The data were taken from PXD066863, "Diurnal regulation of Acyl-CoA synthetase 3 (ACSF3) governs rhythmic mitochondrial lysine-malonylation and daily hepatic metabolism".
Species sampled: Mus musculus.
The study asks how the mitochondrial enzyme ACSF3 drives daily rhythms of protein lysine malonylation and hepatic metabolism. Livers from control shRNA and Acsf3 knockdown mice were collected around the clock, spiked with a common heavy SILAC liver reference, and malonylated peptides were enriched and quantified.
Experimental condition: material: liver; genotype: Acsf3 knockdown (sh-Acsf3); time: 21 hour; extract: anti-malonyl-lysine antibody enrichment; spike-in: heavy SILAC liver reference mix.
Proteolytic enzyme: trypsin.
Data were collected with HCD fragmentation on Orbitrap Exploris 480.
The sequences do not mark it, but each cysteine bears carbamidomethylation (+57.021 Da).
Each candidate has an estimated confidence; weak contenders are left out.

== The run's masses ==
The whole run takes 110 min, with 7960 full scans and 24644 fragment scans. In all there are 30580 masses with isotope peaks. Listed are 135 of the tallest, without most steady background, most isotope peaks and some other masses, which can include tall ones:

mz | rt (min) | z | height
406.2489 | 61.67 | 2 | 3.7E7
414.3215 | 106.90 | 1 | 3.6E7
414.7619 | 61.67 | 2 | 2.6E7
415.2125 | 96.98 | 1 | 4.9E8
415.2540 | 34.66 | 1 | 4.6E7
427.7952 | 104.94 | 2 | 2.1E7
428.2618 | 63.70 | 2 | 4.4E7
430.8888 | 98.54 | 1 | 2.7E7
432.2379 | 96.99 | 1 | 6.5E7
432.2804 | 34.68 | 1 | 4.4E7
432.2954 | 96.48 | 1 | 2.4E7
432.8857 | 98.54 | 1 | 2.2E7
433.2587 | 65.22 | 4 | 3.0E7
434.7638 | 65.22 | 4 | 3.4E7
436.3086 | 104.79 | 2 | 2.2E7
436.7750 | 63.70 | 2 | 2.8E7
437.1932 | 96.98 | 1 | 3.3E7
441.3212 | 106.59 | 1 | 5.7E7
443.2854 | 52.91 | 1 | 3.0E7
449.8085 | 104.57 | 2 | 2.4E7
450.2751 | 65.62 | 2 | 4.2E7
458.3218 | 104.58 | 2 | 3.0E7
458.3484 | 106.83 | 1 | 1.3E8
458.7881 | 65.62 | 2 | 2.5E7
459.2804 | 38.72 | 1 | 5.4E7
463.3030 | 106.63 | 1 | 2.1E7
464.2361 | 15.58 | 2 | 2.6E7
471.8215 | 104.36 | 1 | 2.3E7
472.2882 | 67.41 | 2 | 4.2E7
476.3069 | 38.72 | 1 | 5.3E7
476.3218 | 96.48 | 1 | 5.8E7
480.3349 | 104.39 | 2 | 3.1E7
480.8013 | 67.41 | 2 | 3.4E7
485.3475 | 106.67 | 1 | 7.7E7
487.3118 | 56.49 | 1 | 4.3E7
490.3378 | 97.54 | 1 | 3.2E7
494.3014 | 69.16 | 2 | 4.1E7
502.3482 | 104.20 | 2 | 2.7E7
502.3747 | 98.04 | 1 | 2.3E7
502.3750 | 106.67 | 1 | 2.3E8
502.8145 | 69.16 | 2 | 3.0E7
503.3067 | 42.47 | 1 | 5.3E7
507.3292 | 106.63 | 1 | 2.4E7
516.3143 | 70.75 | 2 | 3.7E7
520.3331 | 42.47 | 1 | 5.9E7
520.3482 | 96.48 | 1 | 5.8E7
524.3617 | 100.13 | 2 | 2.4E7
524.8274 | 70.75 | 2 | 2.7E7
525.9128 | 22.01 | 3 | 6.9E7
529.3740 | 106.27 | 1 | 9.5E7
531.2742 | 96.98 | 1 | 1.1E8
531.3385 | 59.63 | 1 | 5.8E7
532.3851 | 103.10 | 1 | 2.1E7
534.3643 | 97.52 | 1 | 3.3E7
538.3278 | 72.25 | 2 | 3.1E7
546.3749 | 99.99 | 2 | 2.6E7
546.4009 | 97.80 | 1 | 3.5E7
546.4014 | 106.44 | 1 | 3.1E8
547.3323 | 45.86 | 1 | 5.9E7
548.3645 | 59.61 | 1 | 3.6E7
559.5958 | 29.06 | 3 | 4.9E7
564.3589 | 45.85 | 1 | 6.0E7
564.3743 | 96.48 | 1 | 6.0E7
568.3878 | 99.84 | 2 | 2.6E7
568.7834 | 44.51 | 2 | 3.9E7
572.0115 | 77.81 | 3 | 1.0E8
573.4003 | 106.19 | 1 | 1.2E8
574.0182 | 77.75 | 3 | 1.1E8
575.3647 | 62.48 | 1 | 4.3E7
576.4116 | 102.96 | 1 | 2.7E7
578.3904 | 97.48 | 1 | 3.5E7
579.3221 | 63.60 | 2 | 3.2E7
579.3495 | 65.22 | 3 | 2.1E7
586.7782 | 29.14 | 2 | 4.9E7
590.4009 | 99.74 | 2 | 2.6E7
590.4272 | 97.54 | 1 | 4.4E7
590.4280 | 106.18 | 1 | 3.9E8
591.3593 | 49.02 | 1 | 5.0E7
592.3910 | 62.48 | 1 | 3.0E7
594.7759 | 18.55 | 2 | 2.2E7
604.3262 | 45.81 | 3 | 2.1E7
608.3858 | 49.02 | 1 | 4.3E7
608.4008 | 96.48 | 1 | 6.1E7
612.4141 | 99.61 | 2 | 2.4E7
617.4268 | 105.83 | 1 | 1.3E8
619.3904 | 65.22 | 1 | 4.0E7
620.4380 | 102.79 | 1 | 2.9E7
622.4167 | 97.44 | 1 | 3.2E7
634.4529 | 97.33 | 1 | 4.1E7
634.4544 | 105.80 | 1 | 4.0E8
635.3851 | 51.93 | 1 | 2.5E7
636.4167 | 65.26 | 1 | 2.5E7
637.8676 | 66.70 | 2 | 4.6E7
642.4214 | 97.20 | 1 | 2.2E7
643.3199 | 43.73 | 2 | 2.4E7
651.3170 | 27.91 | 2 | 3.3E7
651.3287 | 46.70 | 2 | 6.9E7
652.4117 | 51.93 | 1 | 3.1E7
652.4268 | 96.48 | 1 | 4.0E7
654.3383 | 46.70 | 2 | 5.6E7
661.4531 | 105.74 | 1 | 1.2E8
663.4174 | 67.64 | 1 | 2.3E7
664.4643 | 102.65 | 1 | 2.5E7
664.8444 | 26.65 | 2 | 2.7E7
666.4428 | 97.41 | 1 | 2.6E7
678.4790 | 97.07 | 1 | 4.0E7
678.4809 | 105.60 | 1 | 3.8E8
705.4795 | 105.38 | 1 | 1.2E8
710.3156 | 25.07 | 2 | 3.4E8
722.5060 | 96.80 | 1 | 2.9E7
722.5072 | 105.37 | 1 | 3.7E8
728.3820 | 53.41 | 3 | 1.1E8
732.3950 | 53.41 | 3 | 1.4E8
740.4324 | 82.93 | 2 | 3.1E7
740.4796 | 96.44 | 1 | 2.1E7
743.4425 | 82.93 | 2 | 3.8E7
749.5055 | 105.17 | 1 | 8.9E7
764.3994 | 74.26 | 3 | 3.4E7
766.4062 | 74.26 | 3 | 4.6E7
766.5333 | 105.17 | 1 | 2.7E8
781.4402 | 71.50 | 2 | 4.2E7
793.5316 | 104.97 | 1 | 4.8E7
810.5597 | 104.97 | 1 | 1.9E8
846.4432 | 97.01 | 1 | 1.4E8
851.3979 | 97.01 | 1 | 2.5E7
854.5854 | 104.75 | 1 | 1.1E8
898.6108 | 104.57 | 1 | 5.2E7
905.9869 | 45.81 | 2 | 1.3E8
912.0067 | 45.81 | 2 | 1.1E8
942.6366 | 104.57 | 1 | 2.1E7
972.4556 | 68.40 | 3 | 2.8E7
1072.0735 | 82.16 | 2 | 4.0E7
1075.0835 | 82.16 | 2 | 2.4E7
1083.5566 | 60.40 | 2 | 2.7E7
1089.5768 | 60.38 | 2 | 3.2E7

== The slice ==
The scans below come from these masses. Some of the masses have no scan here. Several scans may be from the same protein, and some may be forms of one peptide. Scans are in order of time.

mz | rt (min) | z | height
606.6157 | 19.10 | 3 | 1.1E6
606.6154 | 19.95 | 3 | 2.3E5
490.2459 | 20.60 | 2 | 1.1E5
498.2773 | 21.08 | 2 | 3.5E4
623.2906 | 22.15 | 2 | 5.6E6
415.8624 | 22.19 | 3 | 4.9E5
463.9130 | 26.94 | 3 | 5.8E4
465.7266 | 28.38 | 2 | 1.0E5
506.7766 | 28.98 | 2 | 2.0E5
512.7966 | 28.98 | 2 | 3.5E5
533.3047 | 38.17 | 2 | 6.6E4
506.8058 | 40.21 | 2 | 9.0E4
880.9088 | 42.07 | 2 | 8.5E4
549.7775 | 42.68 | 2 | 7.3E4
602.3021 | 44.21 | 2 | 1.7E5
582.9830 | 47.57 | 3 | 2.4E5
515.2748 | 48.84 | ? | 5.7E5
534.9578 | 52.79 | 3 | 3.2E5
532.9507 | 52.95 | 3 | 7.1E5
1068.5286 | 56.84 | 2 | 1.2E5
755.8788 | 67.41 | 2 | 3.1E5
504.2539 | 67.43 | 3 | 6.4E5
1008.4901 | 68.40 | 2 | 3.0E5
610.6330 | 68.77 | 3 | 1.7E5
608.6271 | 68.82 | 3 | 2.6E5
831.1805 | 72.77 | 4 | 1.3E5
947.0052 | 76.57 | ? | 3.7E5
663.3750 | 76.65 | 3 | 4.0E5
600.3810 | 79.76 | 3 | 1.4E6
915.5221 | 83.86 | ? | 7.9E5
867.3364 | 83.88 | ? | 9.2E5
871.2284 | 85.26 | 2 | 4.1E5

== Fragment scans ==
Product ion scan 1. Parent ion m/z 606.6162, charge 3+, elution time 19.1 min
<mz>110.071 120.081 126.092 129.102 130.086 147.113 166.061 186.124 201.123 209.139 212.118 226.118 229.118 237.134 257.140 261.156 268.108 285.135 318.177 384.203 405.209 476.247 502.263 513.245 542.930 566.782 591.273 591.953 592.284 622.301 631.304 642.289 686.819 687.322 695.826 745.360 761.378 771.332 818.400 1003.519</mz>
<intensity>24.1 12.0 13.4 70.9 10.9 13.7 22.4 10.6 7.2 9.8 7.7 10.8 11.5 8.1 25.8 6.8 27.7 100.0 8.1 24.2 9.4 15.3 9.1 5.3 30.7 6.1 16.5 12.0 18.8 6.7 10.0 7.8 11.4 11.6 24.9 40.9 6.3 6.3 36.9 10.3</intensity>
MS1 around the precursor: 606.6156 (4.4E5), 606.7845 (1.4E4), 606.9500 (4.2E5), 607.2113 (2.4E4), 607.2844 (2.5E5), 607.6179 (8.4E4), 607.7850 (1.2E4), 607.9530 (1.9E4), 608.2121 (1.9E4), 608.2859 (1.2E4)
Ion assignments:
- immonium H, 110.071
- immonium F, 120.081
- y(1)-H2O+, 129.102
- y(1)-NH3+, 130.086
- y(1)+, 147.113
- a(2)+, 257.140
- y(2)+, 261.156
- b(2)+, 285.135
- y(3)+, 318.177
- b(3)+, 384.203
- y(4)+, 405.209
- y(5)+, 476.247
- b(4)+, 513.245
- y(6)+, 591.273
- b(5)+, 642.289
- b(6)+, 771.332
Possible identities:
  FHVEEEGKGK[+86.0004]DASGNK | 65%
  FHVEEEGK[+86.0004]GKDASGNK | 30%

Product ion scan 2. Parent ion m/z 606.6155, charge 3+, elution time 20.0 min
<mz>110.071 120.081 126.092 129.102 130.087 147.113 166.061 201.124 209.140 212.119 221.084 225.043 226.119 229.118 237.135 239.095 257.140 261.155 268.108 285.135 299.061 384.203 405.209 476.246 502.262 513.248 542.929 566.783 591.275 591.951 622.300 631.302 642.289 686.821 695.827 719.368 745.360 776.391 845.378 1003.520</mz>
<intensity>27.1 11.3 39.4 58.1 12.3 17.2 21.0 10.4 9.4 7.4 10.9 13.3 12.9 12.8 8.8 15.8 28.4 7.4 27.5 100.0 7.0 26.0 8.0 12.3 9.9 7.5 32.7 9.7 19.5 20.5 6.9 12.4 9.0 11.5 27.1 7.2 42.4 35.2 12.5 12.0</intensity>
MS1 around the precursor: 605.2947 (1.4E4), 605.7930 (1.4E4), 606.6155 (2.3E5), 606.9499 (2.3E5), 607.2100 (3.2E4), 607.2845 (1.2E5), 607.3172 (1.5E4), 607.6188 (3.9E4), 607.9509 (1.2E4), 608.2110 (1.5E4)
Ion assignments:
- immonium H, 110.071
- immonium F, 120.081
- y(1)-H2O+, 129.102
- y(1)-NH3+, 130.087
- y(1)+, 147.113
- internal VE-CO, 201.124
- internal HV-CO, 209.140
- internal VE, 229.118
- internal HV, 237.135
- a(2)+, 257.140
- y(2)+, 261.155
- b(2)+, 285.135
- b(3)+, 384.203
- y(4)+, 405.209
- y(5)+, 476.246
- b(4)+, 513.248
- y(6)+, 591.275
- b(5)+, 642.289
- y(7)+, 719.368
- y(8)+, 776.391
Possible identities:
  FHVEEEGK[+86.0004]GKDASGNK | 99%

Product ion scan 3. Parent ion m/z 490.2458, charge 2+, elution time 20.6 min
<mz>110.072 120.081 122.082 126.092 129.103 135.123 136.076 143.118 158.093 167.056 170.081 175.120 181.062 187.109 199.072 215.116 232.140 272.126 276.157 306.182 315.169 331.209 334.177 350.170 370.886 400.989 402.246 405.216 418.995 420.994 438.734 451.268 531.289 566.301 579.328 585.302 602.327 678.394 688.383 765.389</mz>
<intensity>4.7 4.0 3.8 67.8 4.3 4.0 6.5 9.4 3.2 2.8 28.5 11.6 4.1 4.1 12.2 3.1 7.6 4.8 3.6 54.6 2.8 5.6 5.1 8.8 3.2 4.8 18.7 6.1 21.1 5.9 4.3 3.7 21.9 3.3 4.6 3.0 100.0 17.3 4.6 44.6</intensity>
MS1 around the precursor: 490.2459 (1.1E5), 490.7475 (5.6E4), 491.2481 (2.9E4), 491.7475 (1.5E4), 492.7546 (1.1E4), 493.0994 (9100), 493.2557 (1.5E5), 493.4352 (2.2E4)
Ion assignments:
- immonium Y, 136.076
- y(1)-NH3+, 158.093
- y(1)+, 175.120
- a(1)+, 187.109
- y(2)-NH3+, 215.116
- y(2)+, 232.140
- internal AEA, 272.126
- y(3)+, 331.209
- a(2)+, 350.170
- y(4)+, 402.246
- y(5)+, 531.289
- y(6)-NH3+, 585.302
- y(6)+, 602.327
- y(7)+, 765.389
Possible identities:
  K[+86.0004]YAEAVGR | 99%

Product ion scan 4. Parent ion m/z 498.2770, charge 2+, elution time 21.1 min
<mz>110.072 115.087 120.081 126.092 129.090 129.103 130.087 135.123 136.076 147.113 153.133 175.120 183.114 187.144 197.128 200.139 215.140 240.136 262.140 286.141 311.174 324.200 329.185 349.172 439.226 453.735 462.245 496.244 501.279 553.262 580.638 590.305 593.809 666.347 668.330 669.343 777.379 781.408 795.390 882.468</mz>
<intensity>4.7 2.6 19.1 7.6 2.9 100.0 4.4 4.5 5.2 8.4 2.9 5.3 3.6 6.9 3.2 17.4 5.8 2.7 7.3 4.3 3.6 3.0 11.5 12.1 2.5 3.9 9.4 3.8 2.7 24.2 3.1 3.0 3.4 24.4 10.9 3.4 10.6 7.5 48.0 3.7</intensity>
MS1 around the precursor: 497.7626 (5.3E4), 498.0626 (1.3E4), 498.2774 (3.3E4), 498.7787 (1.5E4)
Ion assignments:
- y(1)-H2O+, 135.123
- y(1)+, 153.133
- a(2)+, 187.144
- b(2)-H2O+, 197.128
- b(2)+, 215.140
- y(3)+, 324.200
- y(4)+, 439.226
- y(6)+, 668.330
- y(7)+, 781.408
- y(8)+, 882.468
Possible identities:
  LTITQDGNK[+6.0201] | 90%

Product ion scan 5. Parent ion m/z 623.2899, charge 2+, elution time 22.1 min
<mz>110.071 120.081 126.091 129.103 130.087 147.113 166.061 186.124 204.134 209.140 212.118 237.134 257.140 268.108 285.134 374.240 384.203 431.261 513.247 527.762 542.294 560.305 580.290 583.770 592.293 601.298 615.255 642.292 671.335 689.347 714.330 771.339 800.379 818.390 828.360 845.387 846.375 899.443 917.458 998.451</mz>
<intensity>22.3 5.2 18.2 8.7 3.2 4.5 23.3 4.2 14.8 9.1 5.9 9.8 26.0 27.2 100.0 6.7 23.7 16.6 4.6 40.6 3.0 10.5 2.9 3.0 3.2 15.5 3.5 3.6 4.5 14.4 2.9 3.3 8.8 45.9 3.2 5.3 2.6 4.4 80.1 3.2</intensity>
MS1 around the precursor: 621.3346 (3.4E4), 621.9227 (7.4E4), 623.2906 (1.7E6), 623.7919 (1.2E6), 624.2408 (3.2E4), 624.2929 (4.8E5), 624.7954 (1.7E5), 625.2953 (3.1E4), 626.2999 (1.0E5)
Compared with scan 2, this peptide measures about 572.26 Da lighter. Recurring here: scan 2's b(2)+, b(3)+, b(4)+, b(5)+ and y(1)+. Shifted by that mass: scan 2's y(8)+ to 204.134 (y(2)+ here).
Ion assignments:
- immonium H, 110.071
- immonium F, 120.081
- y(1)-H2O+, 129.103
- y(1)-NH3+, 130.087
- y(1)+, 147.113
- y(2)-H2O+, 186.124
- y(2)+, 204.134
- a(2)+, 257.140
- b(2)+, 285.134
- b(3)+, 384.203
- b(4)+, 513.247
- b(5)+, 642.292
- b(6)+, 771.339
- b(7)+, 828.360
Possible identities:
  FHVEEEGK[+86.0004]GK | 99%

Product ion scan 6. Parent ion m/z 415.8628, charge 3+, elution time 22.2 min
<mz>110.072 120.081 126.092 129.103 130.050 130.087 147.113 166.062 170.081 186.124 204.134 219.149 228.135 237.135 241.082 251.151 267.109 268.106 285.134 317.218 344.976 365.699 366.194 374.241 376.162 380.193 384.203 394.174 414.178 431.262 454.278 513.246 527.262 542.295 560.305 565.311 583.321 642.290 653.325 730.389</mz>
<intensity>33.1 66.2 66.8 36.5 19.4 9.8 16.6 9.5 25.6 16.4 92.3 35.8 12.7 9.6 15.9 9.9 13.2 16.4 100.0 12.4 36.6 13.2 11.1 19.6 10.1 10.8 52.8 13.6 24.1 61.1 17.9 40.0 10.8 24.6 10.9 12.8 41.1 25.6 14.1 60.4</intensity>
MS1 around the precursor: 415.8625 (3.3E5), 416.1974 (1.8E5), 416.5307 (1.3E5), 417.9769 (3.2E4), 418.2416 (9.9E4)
The same neutral mass as scan 5, in a different charge state and at about the same time. Recurring here: scan 5's b(2)+, b(3)+, b(4)+, b(5)+, y(1)+ and y(2)+.
Ion assignments:
- immonium H, 110.072
- immonium F, 120.081
- y(1)-H2O+, 129.103
- y(1)-NH3+, 130.087
- y(1)+, 147.113
- y(2)-H2O+, 186.124
- y(2)+, 204.134
- b(2)+, 285.134
- b(3)-H2O+, 366.194
- b(3)+, 384.203
- b(4)+, 513.246
- b(5)+, 642.290
Possible identities:
  FHVEEEGK[+86.0004]GK | 99%
Likely also present: VFEHIGK/2 at m/z 415.23, with y(3)+ 317.218, y(4)+ 454.278, y(5)+ 583.321, y(6)+ 730.389

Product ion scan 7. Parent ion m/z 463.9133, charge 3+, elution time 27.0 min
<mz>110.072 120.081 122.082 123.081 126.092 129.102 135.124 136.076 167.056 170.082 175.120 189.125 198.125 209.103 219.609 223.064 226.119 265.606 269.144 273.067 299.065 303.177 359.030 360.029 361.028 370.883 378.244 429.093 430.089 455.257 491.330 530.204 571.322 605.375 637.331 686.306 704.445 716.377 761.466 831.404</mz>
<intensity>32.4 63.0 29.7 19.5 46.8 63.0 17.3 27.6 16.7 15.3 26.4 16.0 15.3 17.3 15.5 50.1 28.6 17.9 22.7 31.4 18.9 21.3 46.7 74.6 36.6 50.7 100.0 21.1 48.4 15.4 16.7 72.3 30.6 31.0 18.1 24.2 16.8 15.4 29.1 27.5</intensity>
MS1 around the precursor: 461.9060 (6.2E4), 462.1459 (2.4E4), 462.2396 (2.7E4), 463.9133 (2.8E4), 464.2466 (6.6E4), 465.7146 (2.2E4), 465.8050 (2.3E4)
Ion assignments:
- immonium H, 110.072
- y(1)-H2O+, 135.124
- b(2)+, 209.103
- b(5)++, 265.606
- y(3)+, 378.244
- y(4)+, 491.330
- b(5)+, 530.204
- y(5)+, 605.375
- b(7)+, 686.306
- y(6)+, 704.445
- y(7)+, 761.466
Possible identities:
  AHSSM[+15.9949]VGVNLPQK[+6.0201] | 99%

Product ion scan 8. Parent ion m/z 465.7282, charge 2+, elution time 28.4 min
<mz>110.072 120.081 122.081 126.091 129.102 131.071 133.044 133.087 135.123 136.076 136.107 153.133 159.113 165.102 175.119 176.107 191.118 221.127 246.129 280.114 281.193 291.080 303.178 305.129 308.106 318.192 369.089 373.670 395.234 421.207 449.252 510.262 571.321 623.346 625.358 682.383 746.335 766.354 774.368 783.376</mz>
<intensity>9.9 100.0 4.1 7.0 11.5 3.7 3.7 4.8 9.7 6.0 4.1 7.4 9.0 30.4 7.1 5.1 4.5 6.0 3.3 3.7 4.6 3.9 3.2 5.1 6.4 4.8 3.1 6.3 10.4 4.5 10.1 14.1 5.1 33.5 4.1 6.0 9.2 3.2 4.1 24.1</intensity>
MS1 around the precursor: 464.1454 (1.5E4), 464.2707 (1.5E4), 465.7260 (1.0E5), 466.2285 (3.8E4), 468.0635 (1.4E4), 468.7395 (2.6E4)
Ion assignments:
- immonium F, 120.081
- immonium C(cam), 133.044
- y(1)-H2O+, 135.123
- y(1)-NH3+, 136.107
- y(1)+, 153.133
- a(2)+, 280.114
- y(3)+, 281.193
- b(2)+, 308.106
- y(4)+, 395.234
- y(5)+, 510.262
- y(6)+, 623.346
- y(7)-NH3+, 766.354
- y(7)+, 783.376
Possible identities:
  FCLDNGAK[+6.0201] | 99%

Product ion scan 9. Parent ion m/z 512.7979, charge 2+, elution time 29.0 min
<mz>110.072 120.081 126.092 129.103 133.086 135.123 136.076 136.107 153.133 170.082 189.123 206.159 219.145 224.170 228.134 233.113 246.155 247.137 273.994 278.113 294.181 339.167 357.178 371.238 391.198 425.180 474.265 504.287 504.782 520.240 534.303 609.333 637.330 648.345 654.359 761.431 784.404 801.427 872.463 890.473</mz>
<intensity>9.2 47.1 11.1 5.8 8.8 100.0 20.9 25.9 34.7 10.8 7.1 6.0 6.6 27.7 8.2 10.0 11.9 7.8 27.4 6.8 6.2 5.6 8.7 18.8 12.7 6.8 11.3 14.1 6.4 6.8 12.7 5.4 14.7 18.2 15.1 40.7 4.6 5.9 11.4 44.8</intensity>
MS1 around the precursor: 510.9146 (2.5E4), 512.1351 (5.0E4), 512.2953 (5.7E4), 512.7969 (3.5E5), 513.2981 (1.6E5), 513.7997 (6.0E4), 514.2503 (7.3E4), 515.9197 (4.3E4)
Ion assignments:
- immonium F, 120.081
- y(1)-H2O+, 135.123
- immonium Y, 136.076
- y(1)-NH3+, 136.107
- y(1)+, 153.133
- y(2)-H2O+, 206.159
- y(2)+, 224.170
- internal LN, 228.134
- b(2)-NH3+, 247.137
- internal NY, 278.113
- internal ELN-H2O, 339.167
- internal ELN, 357.178
- y(3)+, 371.238
- internal LNY, 391.198
- internal NYF, 425.180
- b(4)-NH3+, 474.265
- precursor-NH3++, 504.287
- internal ELNY, 520.240
- y(4)+, 534.303
- b(5)-NH3+, 637.330
- y(5)+, 648.345
- b(5)+, 654.359
- y(6)+, 761.431
- b(6)-NH3+, 784.404
- b(6)+, 801.427
- b(7)+, 872.463
- y(7)+, 890.473
Possible identities:
  K[+6.0201]ELNYFAK[+6.0201] | 99%

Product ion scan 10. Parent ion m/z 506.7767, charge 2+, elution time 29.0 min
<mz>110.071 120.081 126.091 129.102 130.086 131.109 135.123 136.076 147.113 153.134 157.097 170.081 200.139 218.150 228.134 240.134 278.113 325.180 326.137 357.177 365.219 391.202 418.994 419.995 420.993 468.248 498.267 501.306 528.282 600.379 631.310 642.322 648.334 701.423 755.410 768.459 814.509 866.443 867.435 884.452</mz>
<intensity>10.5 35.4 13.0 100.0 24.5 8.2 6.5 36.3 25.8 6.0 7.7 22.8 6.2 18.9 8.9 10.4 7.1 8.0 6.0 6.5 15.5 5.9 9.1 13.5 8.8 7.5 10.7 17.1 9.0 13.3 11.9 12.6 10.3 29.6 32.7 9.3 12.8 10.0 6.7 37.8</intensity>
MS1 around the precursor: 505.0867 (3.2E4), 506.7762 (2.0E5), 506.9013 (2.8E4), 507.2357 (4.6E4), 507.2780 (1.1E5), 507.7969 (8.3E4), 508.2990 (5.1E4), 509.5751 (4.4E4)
Ion assignments:
- immonium F, 120.081
- y(1)-H2O+, 129.102
- y(1)-NH3+, 130.086
- immonium Y, 136.076
- y(1)+, 147.113
- y(2)-H2O+, 200.139
- y(2)+, 218.150
- internal LN, 228.134
- b(2)-H2O+, 240.134
- internal NY, 278.113
- internal ELN, 357.177
- y(3)+, 365.219
- b(4)-NH3+, 468.248
- precursor-NH3++, 498.267
- y(4)+, 528.282
- b(5)-NH3+, 631.310
- y(5)+, 642.322
- b(5)+, 648.334
- y(6)+, 755.410
- b(7)+, 866.443
- y(7)+, 884.452
Possible identities:
  KELNYFAK | 99%

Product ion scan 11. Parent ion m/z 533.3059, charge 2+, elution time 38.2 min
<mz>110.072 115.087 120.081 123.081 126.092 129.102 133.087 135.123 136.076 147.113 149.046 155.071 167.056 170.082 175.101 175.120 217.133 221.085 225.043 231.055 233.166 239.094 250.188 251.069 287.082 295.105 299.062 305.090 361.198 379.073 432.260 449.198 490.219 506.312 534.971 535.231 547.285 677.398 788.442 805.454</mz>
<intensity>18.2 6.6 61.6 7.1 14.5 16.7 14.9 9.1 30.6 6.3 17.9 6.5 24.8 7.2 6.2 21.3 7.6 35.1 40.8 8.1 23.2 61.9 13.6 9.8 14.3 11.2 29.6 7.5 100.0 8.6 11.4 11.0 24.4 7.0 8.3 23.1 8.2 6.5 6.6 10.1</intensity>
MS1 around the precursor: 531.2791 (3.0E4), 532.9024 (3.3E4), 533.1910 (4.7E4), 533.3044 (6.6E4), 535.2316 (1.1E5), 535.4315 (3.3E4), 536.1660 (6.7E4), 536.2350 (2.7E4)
Ion assignments:
- immonium F, 120.081
- y(1)-H2O+, 135.123
- a(2)+, 233.166
- y(2)+, 250.188
- y(6)+, 677.398
- y(7)+, 805.454
Possible identities:
  FLQENLAPK[+6.0201] | 50%

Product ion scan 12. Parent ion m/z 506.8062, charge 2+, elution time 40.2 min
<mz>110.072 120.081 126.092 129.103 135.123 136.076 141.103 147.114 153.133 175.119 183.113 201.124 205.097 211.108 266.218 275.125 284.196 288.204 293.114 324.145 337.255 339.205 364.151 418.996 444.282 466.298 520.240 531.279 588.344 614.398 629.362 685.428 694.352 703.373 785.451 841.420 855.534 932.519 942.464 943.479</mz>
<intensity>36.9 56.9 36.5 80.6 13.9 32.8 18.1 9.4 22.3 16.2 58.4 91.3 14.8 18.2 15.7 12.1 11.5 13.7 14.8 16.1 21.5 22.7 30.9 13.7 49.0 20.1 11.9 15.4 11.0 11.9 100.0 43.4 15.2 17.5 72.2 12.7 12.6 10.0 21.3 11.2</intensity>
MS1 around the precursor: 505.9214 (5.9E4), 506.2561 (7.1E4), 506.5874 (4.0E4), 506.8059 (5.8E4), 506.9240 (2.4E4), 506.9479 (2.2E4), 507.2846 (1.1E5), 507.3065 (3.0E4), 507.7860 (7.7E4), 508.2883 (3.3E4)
Ion assignments:
- y(1)-H2O+, 129.103
- y(1)+, 147.114
- y(4)+, 444.282
- y(6)+, 614.398
- y(7)+, 685.428
Possible identities:
  IK[+86.0004]AAVPSIK | 90%

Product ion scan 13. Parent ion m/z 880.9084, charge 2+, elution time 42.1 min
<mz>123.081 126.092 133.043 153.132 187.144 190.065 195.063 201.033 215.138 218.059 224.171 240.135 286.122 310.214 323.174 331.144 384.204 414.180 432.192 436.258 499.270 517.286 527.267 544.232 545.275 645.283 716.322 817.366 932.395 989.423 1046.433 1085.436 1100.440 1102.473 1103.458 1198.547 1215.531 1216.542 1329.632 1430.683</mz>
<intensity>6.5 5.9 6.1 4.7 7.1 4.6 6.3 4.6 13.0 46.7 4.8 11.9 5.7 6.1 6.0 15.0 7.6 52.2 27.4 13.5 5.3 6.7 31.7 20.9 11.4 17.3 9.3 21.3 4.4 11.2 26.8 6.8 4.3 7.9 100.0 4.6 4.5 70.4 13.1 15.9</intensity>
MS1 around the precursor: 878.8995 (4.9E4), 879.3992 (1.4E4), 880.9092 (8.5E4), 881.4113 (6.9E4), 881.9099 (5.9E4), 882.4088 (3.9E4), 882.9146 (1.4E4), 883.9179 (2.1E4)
Ion assignments:
- immonium C(cam), 133.043
- y(1)+, 153.132
- internal IT-CO, 187.144
- a(2)+, 190.065
- internal IT, 215.138
- b(2)+, 218.059
- y(2)+, 224.171
- b(3)+, 331.144
- y(3)+, 384.204
- b(4)-H2O+, 414.180
- b(4)+, 432.192
- a(5)+, 517.286
- b(5)-H2O+, 527.267
- y(4)+, 544.232
- b(5)+, 545.275
- y(5)+, 645.283
- y(6)+, 716.322
- y(7)+, 817.366
- y(8)+, 932.395
- y(9)+, 989.423
- y(10)+, 1046.433
- y(11)-H2O+, 1085.436
- y(11)+, 1103.458
- y(12)-H2O+, 1198.547
- y(12)+, 1216.542
- y(13)+, 1329.632
- y(14)+, 1430.683
Possible identities:
  GCITIIGGGDTATCCAK[+6.0201] | 99%

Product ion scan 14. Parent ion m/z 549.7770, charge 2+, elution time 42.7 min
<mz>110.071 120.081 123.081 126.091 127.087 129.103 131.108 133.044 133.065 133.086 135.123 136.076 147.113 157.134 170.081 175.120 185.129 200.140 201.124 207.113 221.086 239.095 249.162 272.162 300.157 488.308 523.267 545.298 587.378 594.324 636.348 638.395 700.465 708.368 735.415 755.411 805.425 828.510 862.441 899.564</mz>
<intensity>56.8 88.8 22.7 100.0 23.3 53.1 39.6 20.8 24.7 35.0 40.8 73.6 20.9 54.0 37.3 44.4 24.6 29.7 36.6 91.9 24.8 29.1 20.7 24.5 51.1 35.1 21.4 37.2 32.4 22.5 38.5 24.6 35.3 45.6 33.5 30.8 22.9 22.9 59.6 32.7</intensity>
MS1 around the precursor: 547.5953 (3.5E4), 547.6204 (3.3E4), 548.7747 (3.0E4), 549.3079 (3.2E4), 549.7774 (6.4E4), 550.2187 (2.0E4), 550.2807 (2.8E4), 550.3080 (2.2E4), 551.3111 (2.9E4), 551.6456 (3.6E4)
Ion assignments:
- immonium F, 120.081
- y(1)-H2O+, 129.103
- immonium Y, 136.076
- y(1)+, 147.113
- y(2)-H2O+, 200.140
- y(2)-NH3+, 201.124
- y(6)+, 755.411
Possible identities:
  K[+86.0004]ELNYFAK | 90%

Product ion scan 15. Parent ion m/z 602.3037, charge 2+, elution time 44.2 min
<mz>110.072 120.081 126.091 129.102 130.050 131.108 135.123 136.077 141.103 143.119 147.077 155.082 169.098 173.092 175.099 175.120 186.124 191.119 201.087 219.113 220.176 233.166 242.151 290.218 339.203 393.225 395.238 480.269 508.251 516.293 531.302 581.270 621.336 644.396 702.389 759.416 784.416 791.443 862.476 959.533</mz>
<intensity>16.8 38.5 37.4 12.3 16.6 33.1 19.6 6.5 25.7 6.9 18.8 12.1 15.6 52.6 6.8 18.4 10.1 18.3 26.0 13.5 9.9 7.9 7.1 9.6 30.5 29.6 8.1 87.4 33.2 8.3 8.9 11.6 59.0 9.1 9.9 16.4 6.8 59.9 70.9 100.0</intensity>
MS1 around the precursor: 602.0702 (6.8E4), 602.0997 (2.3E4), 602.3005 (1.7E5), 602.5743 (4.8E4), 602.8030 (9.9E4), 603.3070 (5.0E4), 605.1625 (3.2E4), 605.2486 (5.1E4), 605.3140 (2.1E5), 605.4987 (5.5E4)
Ion assignments:
- immonium F, 120.081
- a(2)+, 173.092
- y(1)+, 175.120
- b(2)+, 201.087
- y(3)+, 393.225
- y(4)+, 508.251
- y(5)+, 621.336
Possible identities:
  AEPAK[+86.0004]IDAFR | 99%

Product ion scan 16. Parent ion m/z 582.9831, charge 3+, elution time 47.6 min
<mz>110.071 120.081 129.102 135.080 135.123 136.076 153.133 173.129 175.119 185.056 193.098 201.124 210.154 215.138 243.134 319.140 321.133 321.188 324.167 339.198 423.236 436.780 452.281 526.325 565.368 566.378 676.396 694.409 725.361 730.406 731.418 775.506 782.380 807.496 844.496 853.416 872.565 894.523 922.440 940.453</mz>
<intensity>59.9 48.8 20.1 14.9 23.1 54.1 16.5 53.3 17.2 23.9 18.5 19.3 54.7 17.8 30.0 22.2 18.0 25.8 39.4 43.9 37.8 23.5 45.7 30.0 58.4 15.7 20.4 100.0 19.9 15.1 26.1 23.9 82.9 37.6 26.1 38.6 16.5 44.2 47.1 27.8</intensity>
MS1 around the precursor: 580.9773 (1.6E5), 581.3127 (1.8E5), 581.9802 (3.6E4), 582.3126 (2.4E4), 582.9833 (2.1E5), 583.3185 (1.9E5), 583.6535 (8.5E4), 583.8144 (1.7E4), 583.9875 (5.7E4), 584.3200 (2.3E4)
Ion assignments:
- immonium H, 110.071
- y(1)-H2O+, 135.123
- y(1)+, 153.133
- internal SL-CO, 173.129
- internal SL, 201.124
- y(2)+, 210.154
- internal LE-CO, 215.138
- internal LE, 243.134
- y(3)-H2O+, 321.188
- b(3)+, 324.167
- y(3)+, 339.198
- b(4)+, 423.236
- y(4)+, 452.281
- y(5)+, 565.368
- y(6)-H2O+, 676.396
- y(6)+, 694.409
- b(8)+, 725.361
- b(9)+, 782.380
- y(7)+, 807.496
- b(10)+, 853.416
- y(8)+, 894.523
- b(11)-H2O+, 922.440
- b(11)+, 940.453
Possible identities:
  VSHVSTGGGASLELLEGK[+6.0201] | 99%

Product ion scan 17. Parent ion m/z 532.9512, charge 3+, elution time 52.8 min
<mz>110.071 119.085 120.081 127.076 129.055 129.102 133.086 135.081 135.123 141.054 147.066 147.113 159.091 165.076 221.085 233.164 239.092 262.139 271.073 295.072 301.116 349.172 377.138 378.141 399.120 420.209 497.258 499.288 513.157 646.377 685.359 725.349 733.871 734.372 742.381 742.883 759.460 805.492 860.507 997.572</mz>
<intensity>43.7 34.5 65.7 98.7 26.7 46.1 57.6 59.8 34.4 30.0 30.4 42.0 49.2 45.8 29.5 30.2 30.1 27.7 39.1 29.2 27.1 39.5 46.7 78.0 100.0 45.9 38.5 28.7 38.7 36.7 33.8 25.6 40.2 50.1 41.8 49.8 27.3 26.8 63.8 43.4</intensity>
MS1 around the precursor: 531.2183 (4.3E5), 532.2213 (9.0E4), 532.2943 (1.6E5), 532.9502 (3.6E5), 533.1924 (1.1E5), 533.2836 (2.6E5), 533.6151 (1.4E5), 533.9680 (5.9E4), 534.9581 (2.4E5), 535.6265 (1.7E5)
Ion assignments:
- immonium H, 110.071
- y(1)-H2O+, 129.102
- y(1)+, 147.113
- immonium W, 159.091
- y(2)+, 262.139
- internal NGE, 301.116
- y(3)+, 349.172
- y(4)+, 420.209
- y(9)++, 499.288
- y(6)+, 646.377
- y(12)++, 685.359
- y(13)-NH3++, 733.871
- y(13)-NH3++ 13C, 734.372
- y(13)++, 742.381
- y(13)++ 13C, 742.883
- y(7)+, 759.460
- y(8)+, 860.507
- y(9)+, 997.572
Possible identities:
  INGEWHTIILASDK | 99%

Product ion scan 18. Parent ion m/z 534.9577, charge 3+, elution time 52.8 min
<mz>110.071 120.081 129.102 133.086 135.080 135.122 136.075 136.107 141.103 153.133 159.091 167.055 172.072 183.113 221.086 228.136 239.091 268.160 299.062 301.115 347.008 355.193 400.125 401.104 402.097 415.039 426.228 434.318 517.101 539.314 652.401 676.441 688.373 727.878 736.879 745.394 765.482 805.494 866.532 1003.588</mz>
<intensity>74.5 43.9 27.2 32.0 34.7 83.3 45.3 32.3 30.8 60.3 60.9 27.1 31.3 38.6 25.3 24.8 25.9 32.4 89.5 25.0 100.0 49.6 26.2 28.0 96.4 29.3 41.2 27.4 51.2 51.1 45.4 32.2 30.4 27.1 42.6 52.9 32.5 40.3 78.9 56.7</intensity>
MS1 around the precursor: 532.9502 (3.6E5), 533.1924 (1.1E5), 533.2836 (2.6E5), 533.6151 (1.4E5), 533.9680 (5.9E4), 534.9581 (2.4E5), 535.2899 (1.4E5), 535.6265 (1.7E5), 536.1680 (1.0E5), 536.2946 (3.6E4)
Compared with scan 17, the neutral mass is about 6.02 Da heavier. Shifted by that mass: that scan's y(1)+ to 153.133, y(2)+ to 268.160, y(3)+ to 355.193, y(4)+ to 426.228, y(6)+ to 652.401.
Ion assignments:
- immonium H, 110.071
- y(1)-H2O+, 135.122
- y(1)-NH3+, 136.107
- y(1)+, 153.133
- immonium W, 159.091
- internal NG, 172.072
- b(2)+, 228.136
- y(2)+, 268.160
- internal NGE, 301.115
- y(3)+, 355.193
- y(4)+, 426.228
- y(5)+, 539.314
- y(6)+, 652.401
- y(12)++, 688.373
- y(13)-NH3++, 736.879
- y(13)++, 745.394
- y(7)+, 765.482
- y(8)+, 866.532
- y(9)+, 1003.588
Possible identities:
  INGEWHTIILASDK[+6.0201] | 99%

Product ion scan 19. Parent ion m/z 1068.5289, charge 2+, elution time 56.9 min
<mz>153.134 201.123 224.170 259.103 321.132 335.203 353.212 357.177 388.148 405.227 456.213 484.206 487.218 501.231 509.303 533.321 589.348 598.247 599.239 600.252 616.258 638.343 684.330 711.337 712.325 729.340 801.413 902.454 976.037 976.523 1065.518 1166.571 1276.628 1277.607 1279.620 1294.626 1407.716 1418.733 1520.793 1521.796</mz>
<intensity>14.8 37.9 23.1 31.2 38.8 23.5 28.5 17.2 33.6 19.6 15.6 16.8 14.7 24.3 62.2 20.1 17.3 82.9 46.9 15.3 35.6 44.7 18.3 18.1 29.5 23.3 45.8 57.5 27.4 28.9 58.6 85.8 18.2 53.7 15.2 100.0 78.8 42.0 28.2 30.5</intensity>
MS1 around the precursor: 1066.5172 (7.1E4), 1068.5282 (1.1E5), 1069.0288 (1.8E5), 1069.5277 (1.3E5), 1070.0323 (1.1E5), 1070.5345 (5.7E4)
Ion assignments:
- y(1)+, 153.134
- a(2)+, 201.123
- y(2)+, 224.170
- internal SGN, 259.103
- y(3)-H2O+, 335.203
- y(3)+, 353.212
- internal NEL, 357.177
- internal SGNE, 388.148
- b(5)+, 487.218
- y(5)+, 509.303
- b(6)-H2O+, 598.247
- b(6)-NH3+, 599.239
- b(6)+, 616.258
- y(6)+, 638.343
- b(7)-H2O+, 711.337
- b(7)-NH3+, 712.325
- b(7)+, 729.340
- y(7)+, 801.413
- y(8)+, 902.454
- y(9)+, 1065.518
- y(10)+, 1166.571
- y(11)-H2O+, 1276.628
- y(11)-NH3+, 1277.607
- y(11)+, 1294.626
- y(12)+, 1407.716
- y(13)+, 1520.793
- y(13)+ 13C, 1521.796
Possible identities:
  EVSGNELIQTYTYEGVEAK[+6.0201] | 99%

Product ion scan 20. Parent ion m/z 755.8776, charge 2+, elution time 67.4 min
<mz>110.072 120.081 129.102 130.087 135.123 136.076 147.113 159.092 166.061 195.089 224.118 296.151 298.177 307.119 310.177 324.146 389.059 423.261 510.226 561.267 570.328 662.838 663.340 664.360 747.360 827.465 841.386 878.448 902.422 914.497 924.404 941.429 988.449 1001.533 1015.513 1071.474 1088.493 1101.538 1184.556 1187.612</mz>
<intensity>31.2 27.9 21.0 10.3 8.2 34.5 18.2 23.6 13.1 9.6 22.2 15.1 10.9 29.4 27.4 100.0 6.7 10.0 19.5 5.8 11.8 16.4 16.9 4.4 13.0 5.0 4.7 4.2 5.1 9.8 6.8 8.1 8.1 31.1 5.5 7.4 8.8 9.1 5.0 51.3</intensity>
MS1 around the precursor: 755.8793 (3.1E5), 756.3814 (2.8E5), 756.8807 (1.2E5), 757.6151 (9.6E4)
Ion assignments:
- immonium H, 110.072
- immonium F, 120.081
- y(1)-H2O+, 129.102
- y(1)-NH3+, 130.087
- immonium Y, 136.076
- y(1)+, 147.113
- immonium W, 159.092
- a(2)+, 296.151
- y(2)+, 310.177
- b(2)+, 324.146
- y(3)+, 423.261
- b(3)+, 510.226
- y(4)+, 570.328
- y(11)++, 662.838
- y(11)++ 13C, 663.340
- precursor-NH3++, 747.360
- y(7)+, 827.465
- y(8)+, 914.497
- b(8)+, 941.429
- y(9)+, 1001.533
- b(9)+, 1088.493
- y(10)+, 1187.612
Possible identities:
  WHWSSGSLFLYK | 99%

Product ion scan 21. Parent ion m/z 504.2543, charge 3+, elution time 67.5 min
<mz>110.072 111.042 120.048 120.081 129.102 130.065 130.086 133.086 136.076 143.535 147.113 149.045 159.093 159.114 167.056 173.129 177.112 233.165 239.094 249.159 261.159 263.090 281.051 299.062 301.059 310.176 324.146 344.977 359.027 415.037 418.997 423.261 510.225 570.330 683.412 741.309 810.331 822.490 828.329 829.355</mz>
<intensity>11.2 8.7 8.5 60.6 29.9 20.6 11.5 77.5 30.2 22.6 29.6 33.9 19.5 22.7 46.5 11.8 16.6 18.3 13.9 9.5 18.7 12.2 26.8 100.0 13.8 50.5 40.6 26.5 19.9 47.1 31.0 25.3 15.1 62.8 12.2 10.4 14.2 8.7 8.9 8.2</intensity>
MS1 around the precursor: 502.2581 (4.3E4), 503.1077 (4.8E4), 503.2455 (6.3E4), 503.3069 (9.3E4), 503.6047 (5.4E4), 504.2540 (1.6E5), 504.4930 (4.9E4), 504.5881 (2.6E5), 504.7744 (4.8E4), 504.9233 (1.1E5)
Same neutral mass as scan 20, at another charge and at about the same time. The peaks in common include that scan's b(2)+, b(3)+, y(1)+, y(2)+, y(3)+ and y(4)+.
Ion assignments:
- immonium H, 110.072
- immonium F, 120.081
- y(1)-H2O+, 129.102
- y(1)-NH3+, 130.086
- immonium Y, 136.076
- y(1)+, 147.113
- immonium W, 159.093
- y(2)+, 310.176
- b(2)+, 324.146
- y(3)+, 423.261
- b(3)+, 510.225
- y(4)+, 570.330
- y(5)+, 683.412
- b(6)+, 741.309
- b(7)-H2O+, 810.331
Possible identities:
  WHWSSGSLFLYK | 99%

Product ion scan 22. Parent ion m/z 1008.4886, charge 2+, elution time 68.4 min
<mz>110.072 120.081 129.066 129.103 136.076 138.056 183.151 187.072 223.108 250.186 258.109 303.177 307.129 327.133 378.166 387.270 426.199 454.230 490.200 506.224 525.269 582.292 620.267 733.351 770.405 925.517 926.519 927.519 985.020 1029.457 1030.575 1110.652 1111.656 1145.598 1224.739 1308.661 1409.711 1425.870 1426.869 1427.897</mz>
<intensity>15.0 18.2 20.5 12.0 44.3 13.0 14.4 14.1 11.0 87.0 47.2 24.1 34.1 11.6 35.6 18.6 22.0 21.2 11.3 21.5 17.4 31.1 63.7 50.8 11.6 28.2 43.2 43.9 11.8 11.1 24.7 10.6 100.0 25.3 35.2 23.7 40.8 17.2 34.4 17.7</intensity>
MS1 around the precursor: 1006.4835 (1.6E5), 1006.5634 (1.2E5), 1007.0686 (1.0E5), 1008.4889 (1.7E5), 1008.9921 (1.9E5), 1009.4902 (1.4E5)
Ion assignments:
- immonium F, 120.081
- b(2)+, 129.066
- immonium Y, 136.076
- y(2)+, 250.186
- b(3)+, 258.109
- b(5)-H2O+, 490.200
- y(9)+, 1030.575
- y(10)+, 1145.598
- y(11)+, 1308.661
- y(12)+, 1409.711
Possible identities:
  AGEYSVTYDGFNTFTIPK[+6.0201] | 90%

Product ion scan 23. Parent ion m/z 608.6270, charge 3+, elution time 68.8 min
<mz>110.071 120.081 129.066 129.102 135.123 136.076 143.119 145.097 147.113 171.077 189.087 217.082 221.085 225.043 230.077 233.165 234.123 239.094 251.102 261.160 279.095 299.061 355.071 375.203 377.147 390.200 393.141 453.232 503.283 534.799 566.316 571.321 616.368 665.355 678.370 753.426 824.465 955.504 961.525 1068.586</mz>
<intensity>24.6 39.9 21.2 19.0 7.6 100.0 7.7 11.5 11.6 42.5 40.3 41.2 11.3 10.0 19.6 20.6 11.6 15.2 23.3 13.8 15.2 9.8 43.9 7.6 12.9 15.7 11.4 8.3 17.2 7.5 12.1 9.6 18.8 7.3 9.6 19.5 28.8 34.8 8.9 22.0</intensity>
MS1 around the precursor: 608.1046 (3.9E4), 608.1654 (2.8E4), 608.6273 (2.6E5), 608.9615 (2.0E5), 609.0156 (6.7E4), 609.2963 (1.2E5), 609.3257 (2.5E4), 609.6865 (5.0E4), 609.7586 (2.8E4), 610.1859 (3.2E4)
Ion assignments:
- immonium H, 110.071
- immonium F, 120.081
- y(1)-H2O+, 129.102
- immonium Y, 136.076
- y(1)+, 147.113
- a(2)+, 189.087
- b(2)+, 217.082
- internal DN, 230.077
- internal FL-CO, 233.165
- internal FL, 261.160
- internal NFL, 375.203
- internal DNF, 377.147
- y(3)+, 390.200
- internal YDN, 393.141
- internal LMAH, 453.232
- y(4)+, 503.283
- y(9)++, 534.799
- y(5)+, 616.368
- y(11)++, 665.355
- y(6)+, 753.426
- y(7)+, 824.465
- y(8)+, 955.504
- y(9)+, 1068.586
Possible identities:
  TDYDNFLMAHLINEK | 99%

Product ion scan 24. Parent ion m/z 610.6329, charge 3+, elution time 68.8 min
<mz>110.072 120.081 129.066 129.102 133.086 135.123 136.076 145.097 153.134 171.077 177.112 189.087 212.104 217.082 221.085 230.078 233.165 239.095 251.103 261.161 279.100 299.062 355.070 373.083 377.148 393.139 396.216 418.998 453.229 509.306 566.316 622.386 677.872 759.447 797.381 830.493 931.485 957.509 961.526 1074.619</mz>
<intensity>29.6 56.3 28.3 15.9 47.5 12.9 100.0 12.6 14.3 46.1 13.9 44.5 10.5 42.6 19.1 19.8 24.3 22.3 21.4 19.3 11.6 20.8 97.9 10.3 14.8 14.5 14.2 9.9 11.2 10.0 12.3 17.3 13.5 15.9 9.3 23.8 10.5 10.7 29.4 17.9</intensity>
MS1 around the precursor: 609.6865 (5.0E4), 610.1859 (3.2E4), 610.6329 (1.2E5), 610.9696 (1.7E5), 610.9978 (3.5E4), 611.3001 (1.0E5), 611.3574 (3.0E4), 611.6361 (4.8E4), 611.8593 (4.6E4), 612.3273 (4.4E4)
Relative to scan 23, this peptide measures about 6.02 Da heavier. Recurring here: that scan's b(2)+. Shifted by that mass: that scan's y(1)+ to 153.134, y(3)+ to 396.216, y(4)+ to 509.306, y(5)+ to 622.386, y(6)+ to 759.447.
Ion assignments:
- immonium H, 110.072
- immonium F, 120.081
- y(1)-H2O+, 135.123
- immonium Y, 136.076
- y(1)+, 153.134
- a(2)+, 189.087
- b(2)+, 217.082
- internal DN, 230.078
- internal FL-CO, 233.165
- internal DY-CO, 251.103
- internal FL, 261.161
- internal DY, 279.100
- internal DNF, 377.148
- internal YDN, 393.139
- y(3)+, 396.216
- internal LMAH, 453.229
- y(4)+, 509.306
- y(5)+, 622.386
- y(6)+, 759.447
- y(7)+, 830.493
- y(8)+, 961.526
- y(9)+, 1074.619
Possible identities:
  TDYDNFLMAHLINEK[+6.0201] | 99%

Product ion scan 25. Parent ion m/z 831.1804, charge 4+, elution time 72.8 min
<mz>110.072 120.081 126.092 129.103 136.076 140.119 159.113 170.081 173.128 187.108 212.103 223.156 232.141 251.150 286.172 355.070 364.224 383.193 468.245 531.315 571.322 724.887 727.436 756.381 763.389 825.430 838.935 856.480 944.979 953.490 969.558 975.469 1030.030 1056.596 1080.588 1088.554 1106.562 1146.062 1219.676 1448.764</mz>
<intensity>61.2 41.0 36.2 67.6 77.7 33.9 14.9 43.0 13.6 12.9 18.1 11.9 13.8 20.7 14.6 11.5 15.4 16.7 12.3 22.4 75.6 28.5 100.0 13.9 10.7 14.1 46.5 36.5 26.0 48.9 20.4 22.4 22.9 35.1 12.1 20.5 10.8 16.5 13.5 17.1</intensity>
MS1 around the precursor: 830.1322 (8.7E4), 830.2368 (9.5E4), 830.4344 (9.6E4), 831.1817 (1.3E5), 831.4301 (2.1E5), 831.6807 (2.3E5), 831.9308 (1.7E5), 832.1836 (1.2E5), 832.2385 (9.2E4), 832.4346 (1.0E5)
Ion assignments:
- immonium H, 110.072
- y(1)-H2O+, 129.103
- immonium Y, 136.076
- a(2)+, 159.113
- b(2)+, 187.108
- internal HL-CO, 223.156
- internal HL, 251.150
- b(3)+, 286.172
- y(7)++, 364.224
- internal PVAAE, 468.245
- y(5)+, 531.315
- b(14)++, 724.887
- y(7)+, 727.436
- b(16)++, 838.935
- y(8)+, 856.480
- b(18)++, 944.979
- y(9)+, 969.558
- y(10)+, 1056.596
- b(10)+, 1080.588
- y(11)+, 1219.676
- b(14)+, 1448.764
Possible identities:
  SVVLMSHLGRPDGVPMPDK[+86.0004]YSLEPVAAELK | 90%

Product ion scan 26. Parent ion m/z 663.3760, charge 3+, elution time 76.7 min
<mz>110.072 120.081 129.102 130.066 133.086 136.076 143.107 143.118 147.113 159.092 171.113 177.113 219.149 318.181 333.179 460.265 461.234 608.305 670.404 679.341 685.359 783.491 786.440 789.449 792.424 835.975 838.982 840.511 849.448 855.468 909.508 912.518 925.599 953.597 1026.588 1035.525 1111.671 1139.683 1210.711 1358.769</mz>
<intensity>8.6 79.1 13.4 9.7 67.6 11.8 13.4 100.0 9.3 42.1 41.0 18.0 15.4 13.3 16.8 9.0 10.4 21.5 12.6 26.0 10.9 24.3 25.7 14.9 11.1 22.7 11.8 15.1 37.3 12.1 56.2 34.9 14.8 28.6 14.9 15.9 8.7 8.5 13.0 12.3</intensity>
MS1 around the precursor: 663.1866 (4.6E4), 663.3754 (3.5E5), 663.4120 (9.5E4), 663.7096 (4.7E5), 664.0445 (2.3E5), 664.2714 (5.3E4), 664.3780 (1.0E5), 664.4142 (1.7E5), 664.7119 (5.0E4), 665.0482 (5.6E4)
Ion assignments:
- immonium F, 120.081
- y(1)-H2O+, 129.102
- y(2)-NH3++, 130.066
- a(2)+, 143.118
- y(1)+, 147.113
- immonium W, 159.092
- b(2)+, 171.113
- b(3)+, 318.181
- y(3)+, 333.179
- internal FVGR, 460.265
- y(4)+, 461.234
- y(5)+, 608.305
- y(6)+, 679.341
- y(14)++, 786.440
- y(7)+, 792.424
- y(15)++, 835.975
- b(8)+, 840.511
- y(8)+, 849.448
- y(16)++, 909.508
- a(9)+, 925.599
- b(9)+, 953.597
- y(9)+, 1035.525
- b(10)+, 1139.683
Possible identities:
  AVFVGRPIIWGLAFQGEK | 99%

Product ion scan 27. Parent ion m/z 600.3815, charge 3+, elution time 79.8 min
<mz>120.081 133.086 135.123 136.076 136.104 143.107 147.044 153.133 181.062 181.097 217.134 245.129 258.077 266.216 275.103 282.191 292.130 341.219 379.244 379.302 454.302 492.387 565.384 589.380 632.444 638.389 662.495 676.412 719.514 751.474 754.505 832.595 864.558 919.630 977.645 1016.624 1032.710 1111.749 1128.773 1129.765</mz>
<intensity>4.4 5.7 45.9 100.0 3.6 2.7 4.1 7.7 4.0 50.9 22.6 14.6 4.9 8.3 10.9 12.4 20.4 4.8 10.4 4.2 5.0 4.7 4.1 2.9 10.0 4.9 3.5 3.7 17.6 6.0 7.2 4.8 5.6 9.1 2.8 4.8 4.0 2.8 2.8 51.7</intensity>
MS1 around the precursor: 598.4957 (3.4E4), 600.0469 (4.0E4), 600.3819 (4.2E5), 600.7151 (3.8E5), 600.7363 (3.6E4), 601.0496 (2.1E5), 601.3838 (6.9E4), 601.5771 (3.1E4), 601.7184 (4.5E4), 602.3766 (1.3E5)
Ion assignments:
- immonium F, 120.081
- y(1)-H2O+, 135.123
- immonium Y, 136.076
- y(1)-NH3+, 136.104
- y(1)+, 153.133
- internal PF-CO, 217.134
- internal PF, 245.129
- y(2)+, 266.216
- b(2)-NH3+, 275.103
- internal FK[+6.0201], 282.191
- b(2)+, 292.130
- internal IGGI, 341.219
- internal PFK[+6.0201], 379.244
- y(3)+, 379.302
- y(4)+, 492.387
- y(11)++, 565.384
- internal PFK[+6.0201]PL, 589.380
- y(12)++, 632.444
- y(6)+, 662.495
- internal PFK[+6.0201]PLS, 676.412
- y(7)+, 719.514
- y(14)++, 754.505
- y(8)+, 832.595
- y(9)+, 919.630
- y(10)+, 1032.710
- y(11)-H2O+, 1111.749
- y(11)+, 1129.765
Possible identities:
  YQPFK[+6.0201]PLSIGGIIILK[+6.0201] | 99%

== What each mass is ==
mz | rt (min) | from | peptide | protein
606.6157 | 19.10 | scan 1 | FHVEEEGKGK[+86.0004]DASGNK (site uncertain) | Pgk1
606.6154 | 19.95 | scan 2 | FHVEEEGK[+86.0004]GKDASGNK | Pgk1
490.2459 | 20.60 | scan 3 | K[+86.0004]YAEAVGR | Pgk1
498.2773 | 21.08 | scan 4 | LTITQDGNK[+6.0201] | Fabp2
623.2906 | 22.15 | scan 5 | FHVEEEGK[+86.0004]GK | Pgk1 (or a close relative)
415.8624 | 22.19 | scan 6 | FHVEEEGK[+86.0004]GK | Pgk1 (or a close relative)
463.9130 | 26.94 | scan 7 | AHSSM[+15.9949]VGVNLPQK[+6.0201] | Pgk1
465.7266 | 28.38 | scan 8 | FCLDNGAK[+6.0201] | Pgk1
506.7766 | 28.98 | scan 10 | KELNYFAK | Pgk1
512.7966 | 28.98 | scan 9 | K[+6.0201]ELNYFAK[+6.0201] | Pgk1
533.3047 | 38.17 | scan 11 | FLQENLAPK[+6.0201] (uncertain) | Ivd, if the peptide is right
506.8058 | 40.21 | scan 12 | IK[+86.0004]AAVPSIK | Pgk1
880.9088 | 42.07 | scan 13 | GCITIIGGGDTATCCAK[+6.0201] | Pgk1
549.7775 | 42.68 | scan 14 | K[+86.0004]ELNYFAK | Pgk1
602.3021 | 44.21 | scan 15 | AEPAK[+86.0004]IDAFR | Pgk1
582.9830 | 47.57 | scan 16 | VSHVSTGGGASLELLEGK[+6.0201] | Pgk1 (or a close relative)
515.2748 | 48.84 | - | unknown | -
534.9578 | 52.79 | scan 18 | INGEWHTIILASDK[+6.0201] | Mup11 (or a close relative)
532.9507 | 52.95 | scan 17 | INGEWHTIILASDK | Mup11 (or a close relative)
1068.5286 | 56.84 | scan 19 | EVSGNELIQTYTYEGVEAK[+6.0201] | Fabp2
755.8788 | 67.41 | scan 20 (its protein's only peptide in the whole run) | WHWSSGSLFLYK | Reg1 (rests on one peptide)
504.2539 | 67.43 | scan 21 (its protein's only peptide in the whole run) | WHWSSGSLFLYK | Reg1 (rests on one peptide)
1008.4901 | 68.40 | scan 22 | AGEYSVTYDGFNTFTIPK[+6.0201] | Mup11 (or a close relative)
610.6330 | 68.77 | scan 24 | TDYDNFLMAHLINEK[+6.0201] | Mup11 (or a close relative)
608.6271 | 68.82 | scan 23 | TDYDNFLMAHLINEK | Mup11 (or a close relative)
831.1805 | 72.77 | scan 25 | SVVLMSHLGRPDGVPMPDK[+86.0004]YSLEPVAAELK | Pgk1
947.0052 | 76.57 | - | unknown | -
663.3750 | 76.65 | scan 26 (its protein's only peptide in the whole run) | AVFVGRPIIWGLAFQGEK | Hao1 (rests on one peptide)
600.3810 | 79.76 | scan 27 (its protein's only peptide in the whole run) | YQPFK[+6.0201]PLSIGGIIILK[+6.0201] | Psmd1 (rests on one peptide)
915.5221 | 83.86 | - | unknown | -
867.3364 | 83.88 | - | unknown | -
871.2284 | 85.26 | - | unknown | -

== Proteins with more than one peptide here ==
- Scans 1, 2, 3, 5, 6, 7, 8, 9, 10, 12, 13, 14, 15, 16 and 25: 11 peptides of Phosphoglycerate kinase 1 (Pgk1, P09411). These scans cover residues 40-86, 124-139, 142-151, 172-184, 192-199, 323-330, 366-382 and 389-406 of its 417 residues. 2 of the peptides could also come from a close relative.
- Scans 4 and 19: 2 peptides of Fatty acid-binding protein, intestinal (Fabp2, P55050). These scans cover residues 39-47 and 108-126 of its 132 residues.
- Scans 17, 18, 22, 23 and 24: 3 peptides of Major urinary protein 11 (Mup11, P04938). These scans cover residues 34-47 and 96-128 of its 181 residues. Each could also come from a close relative.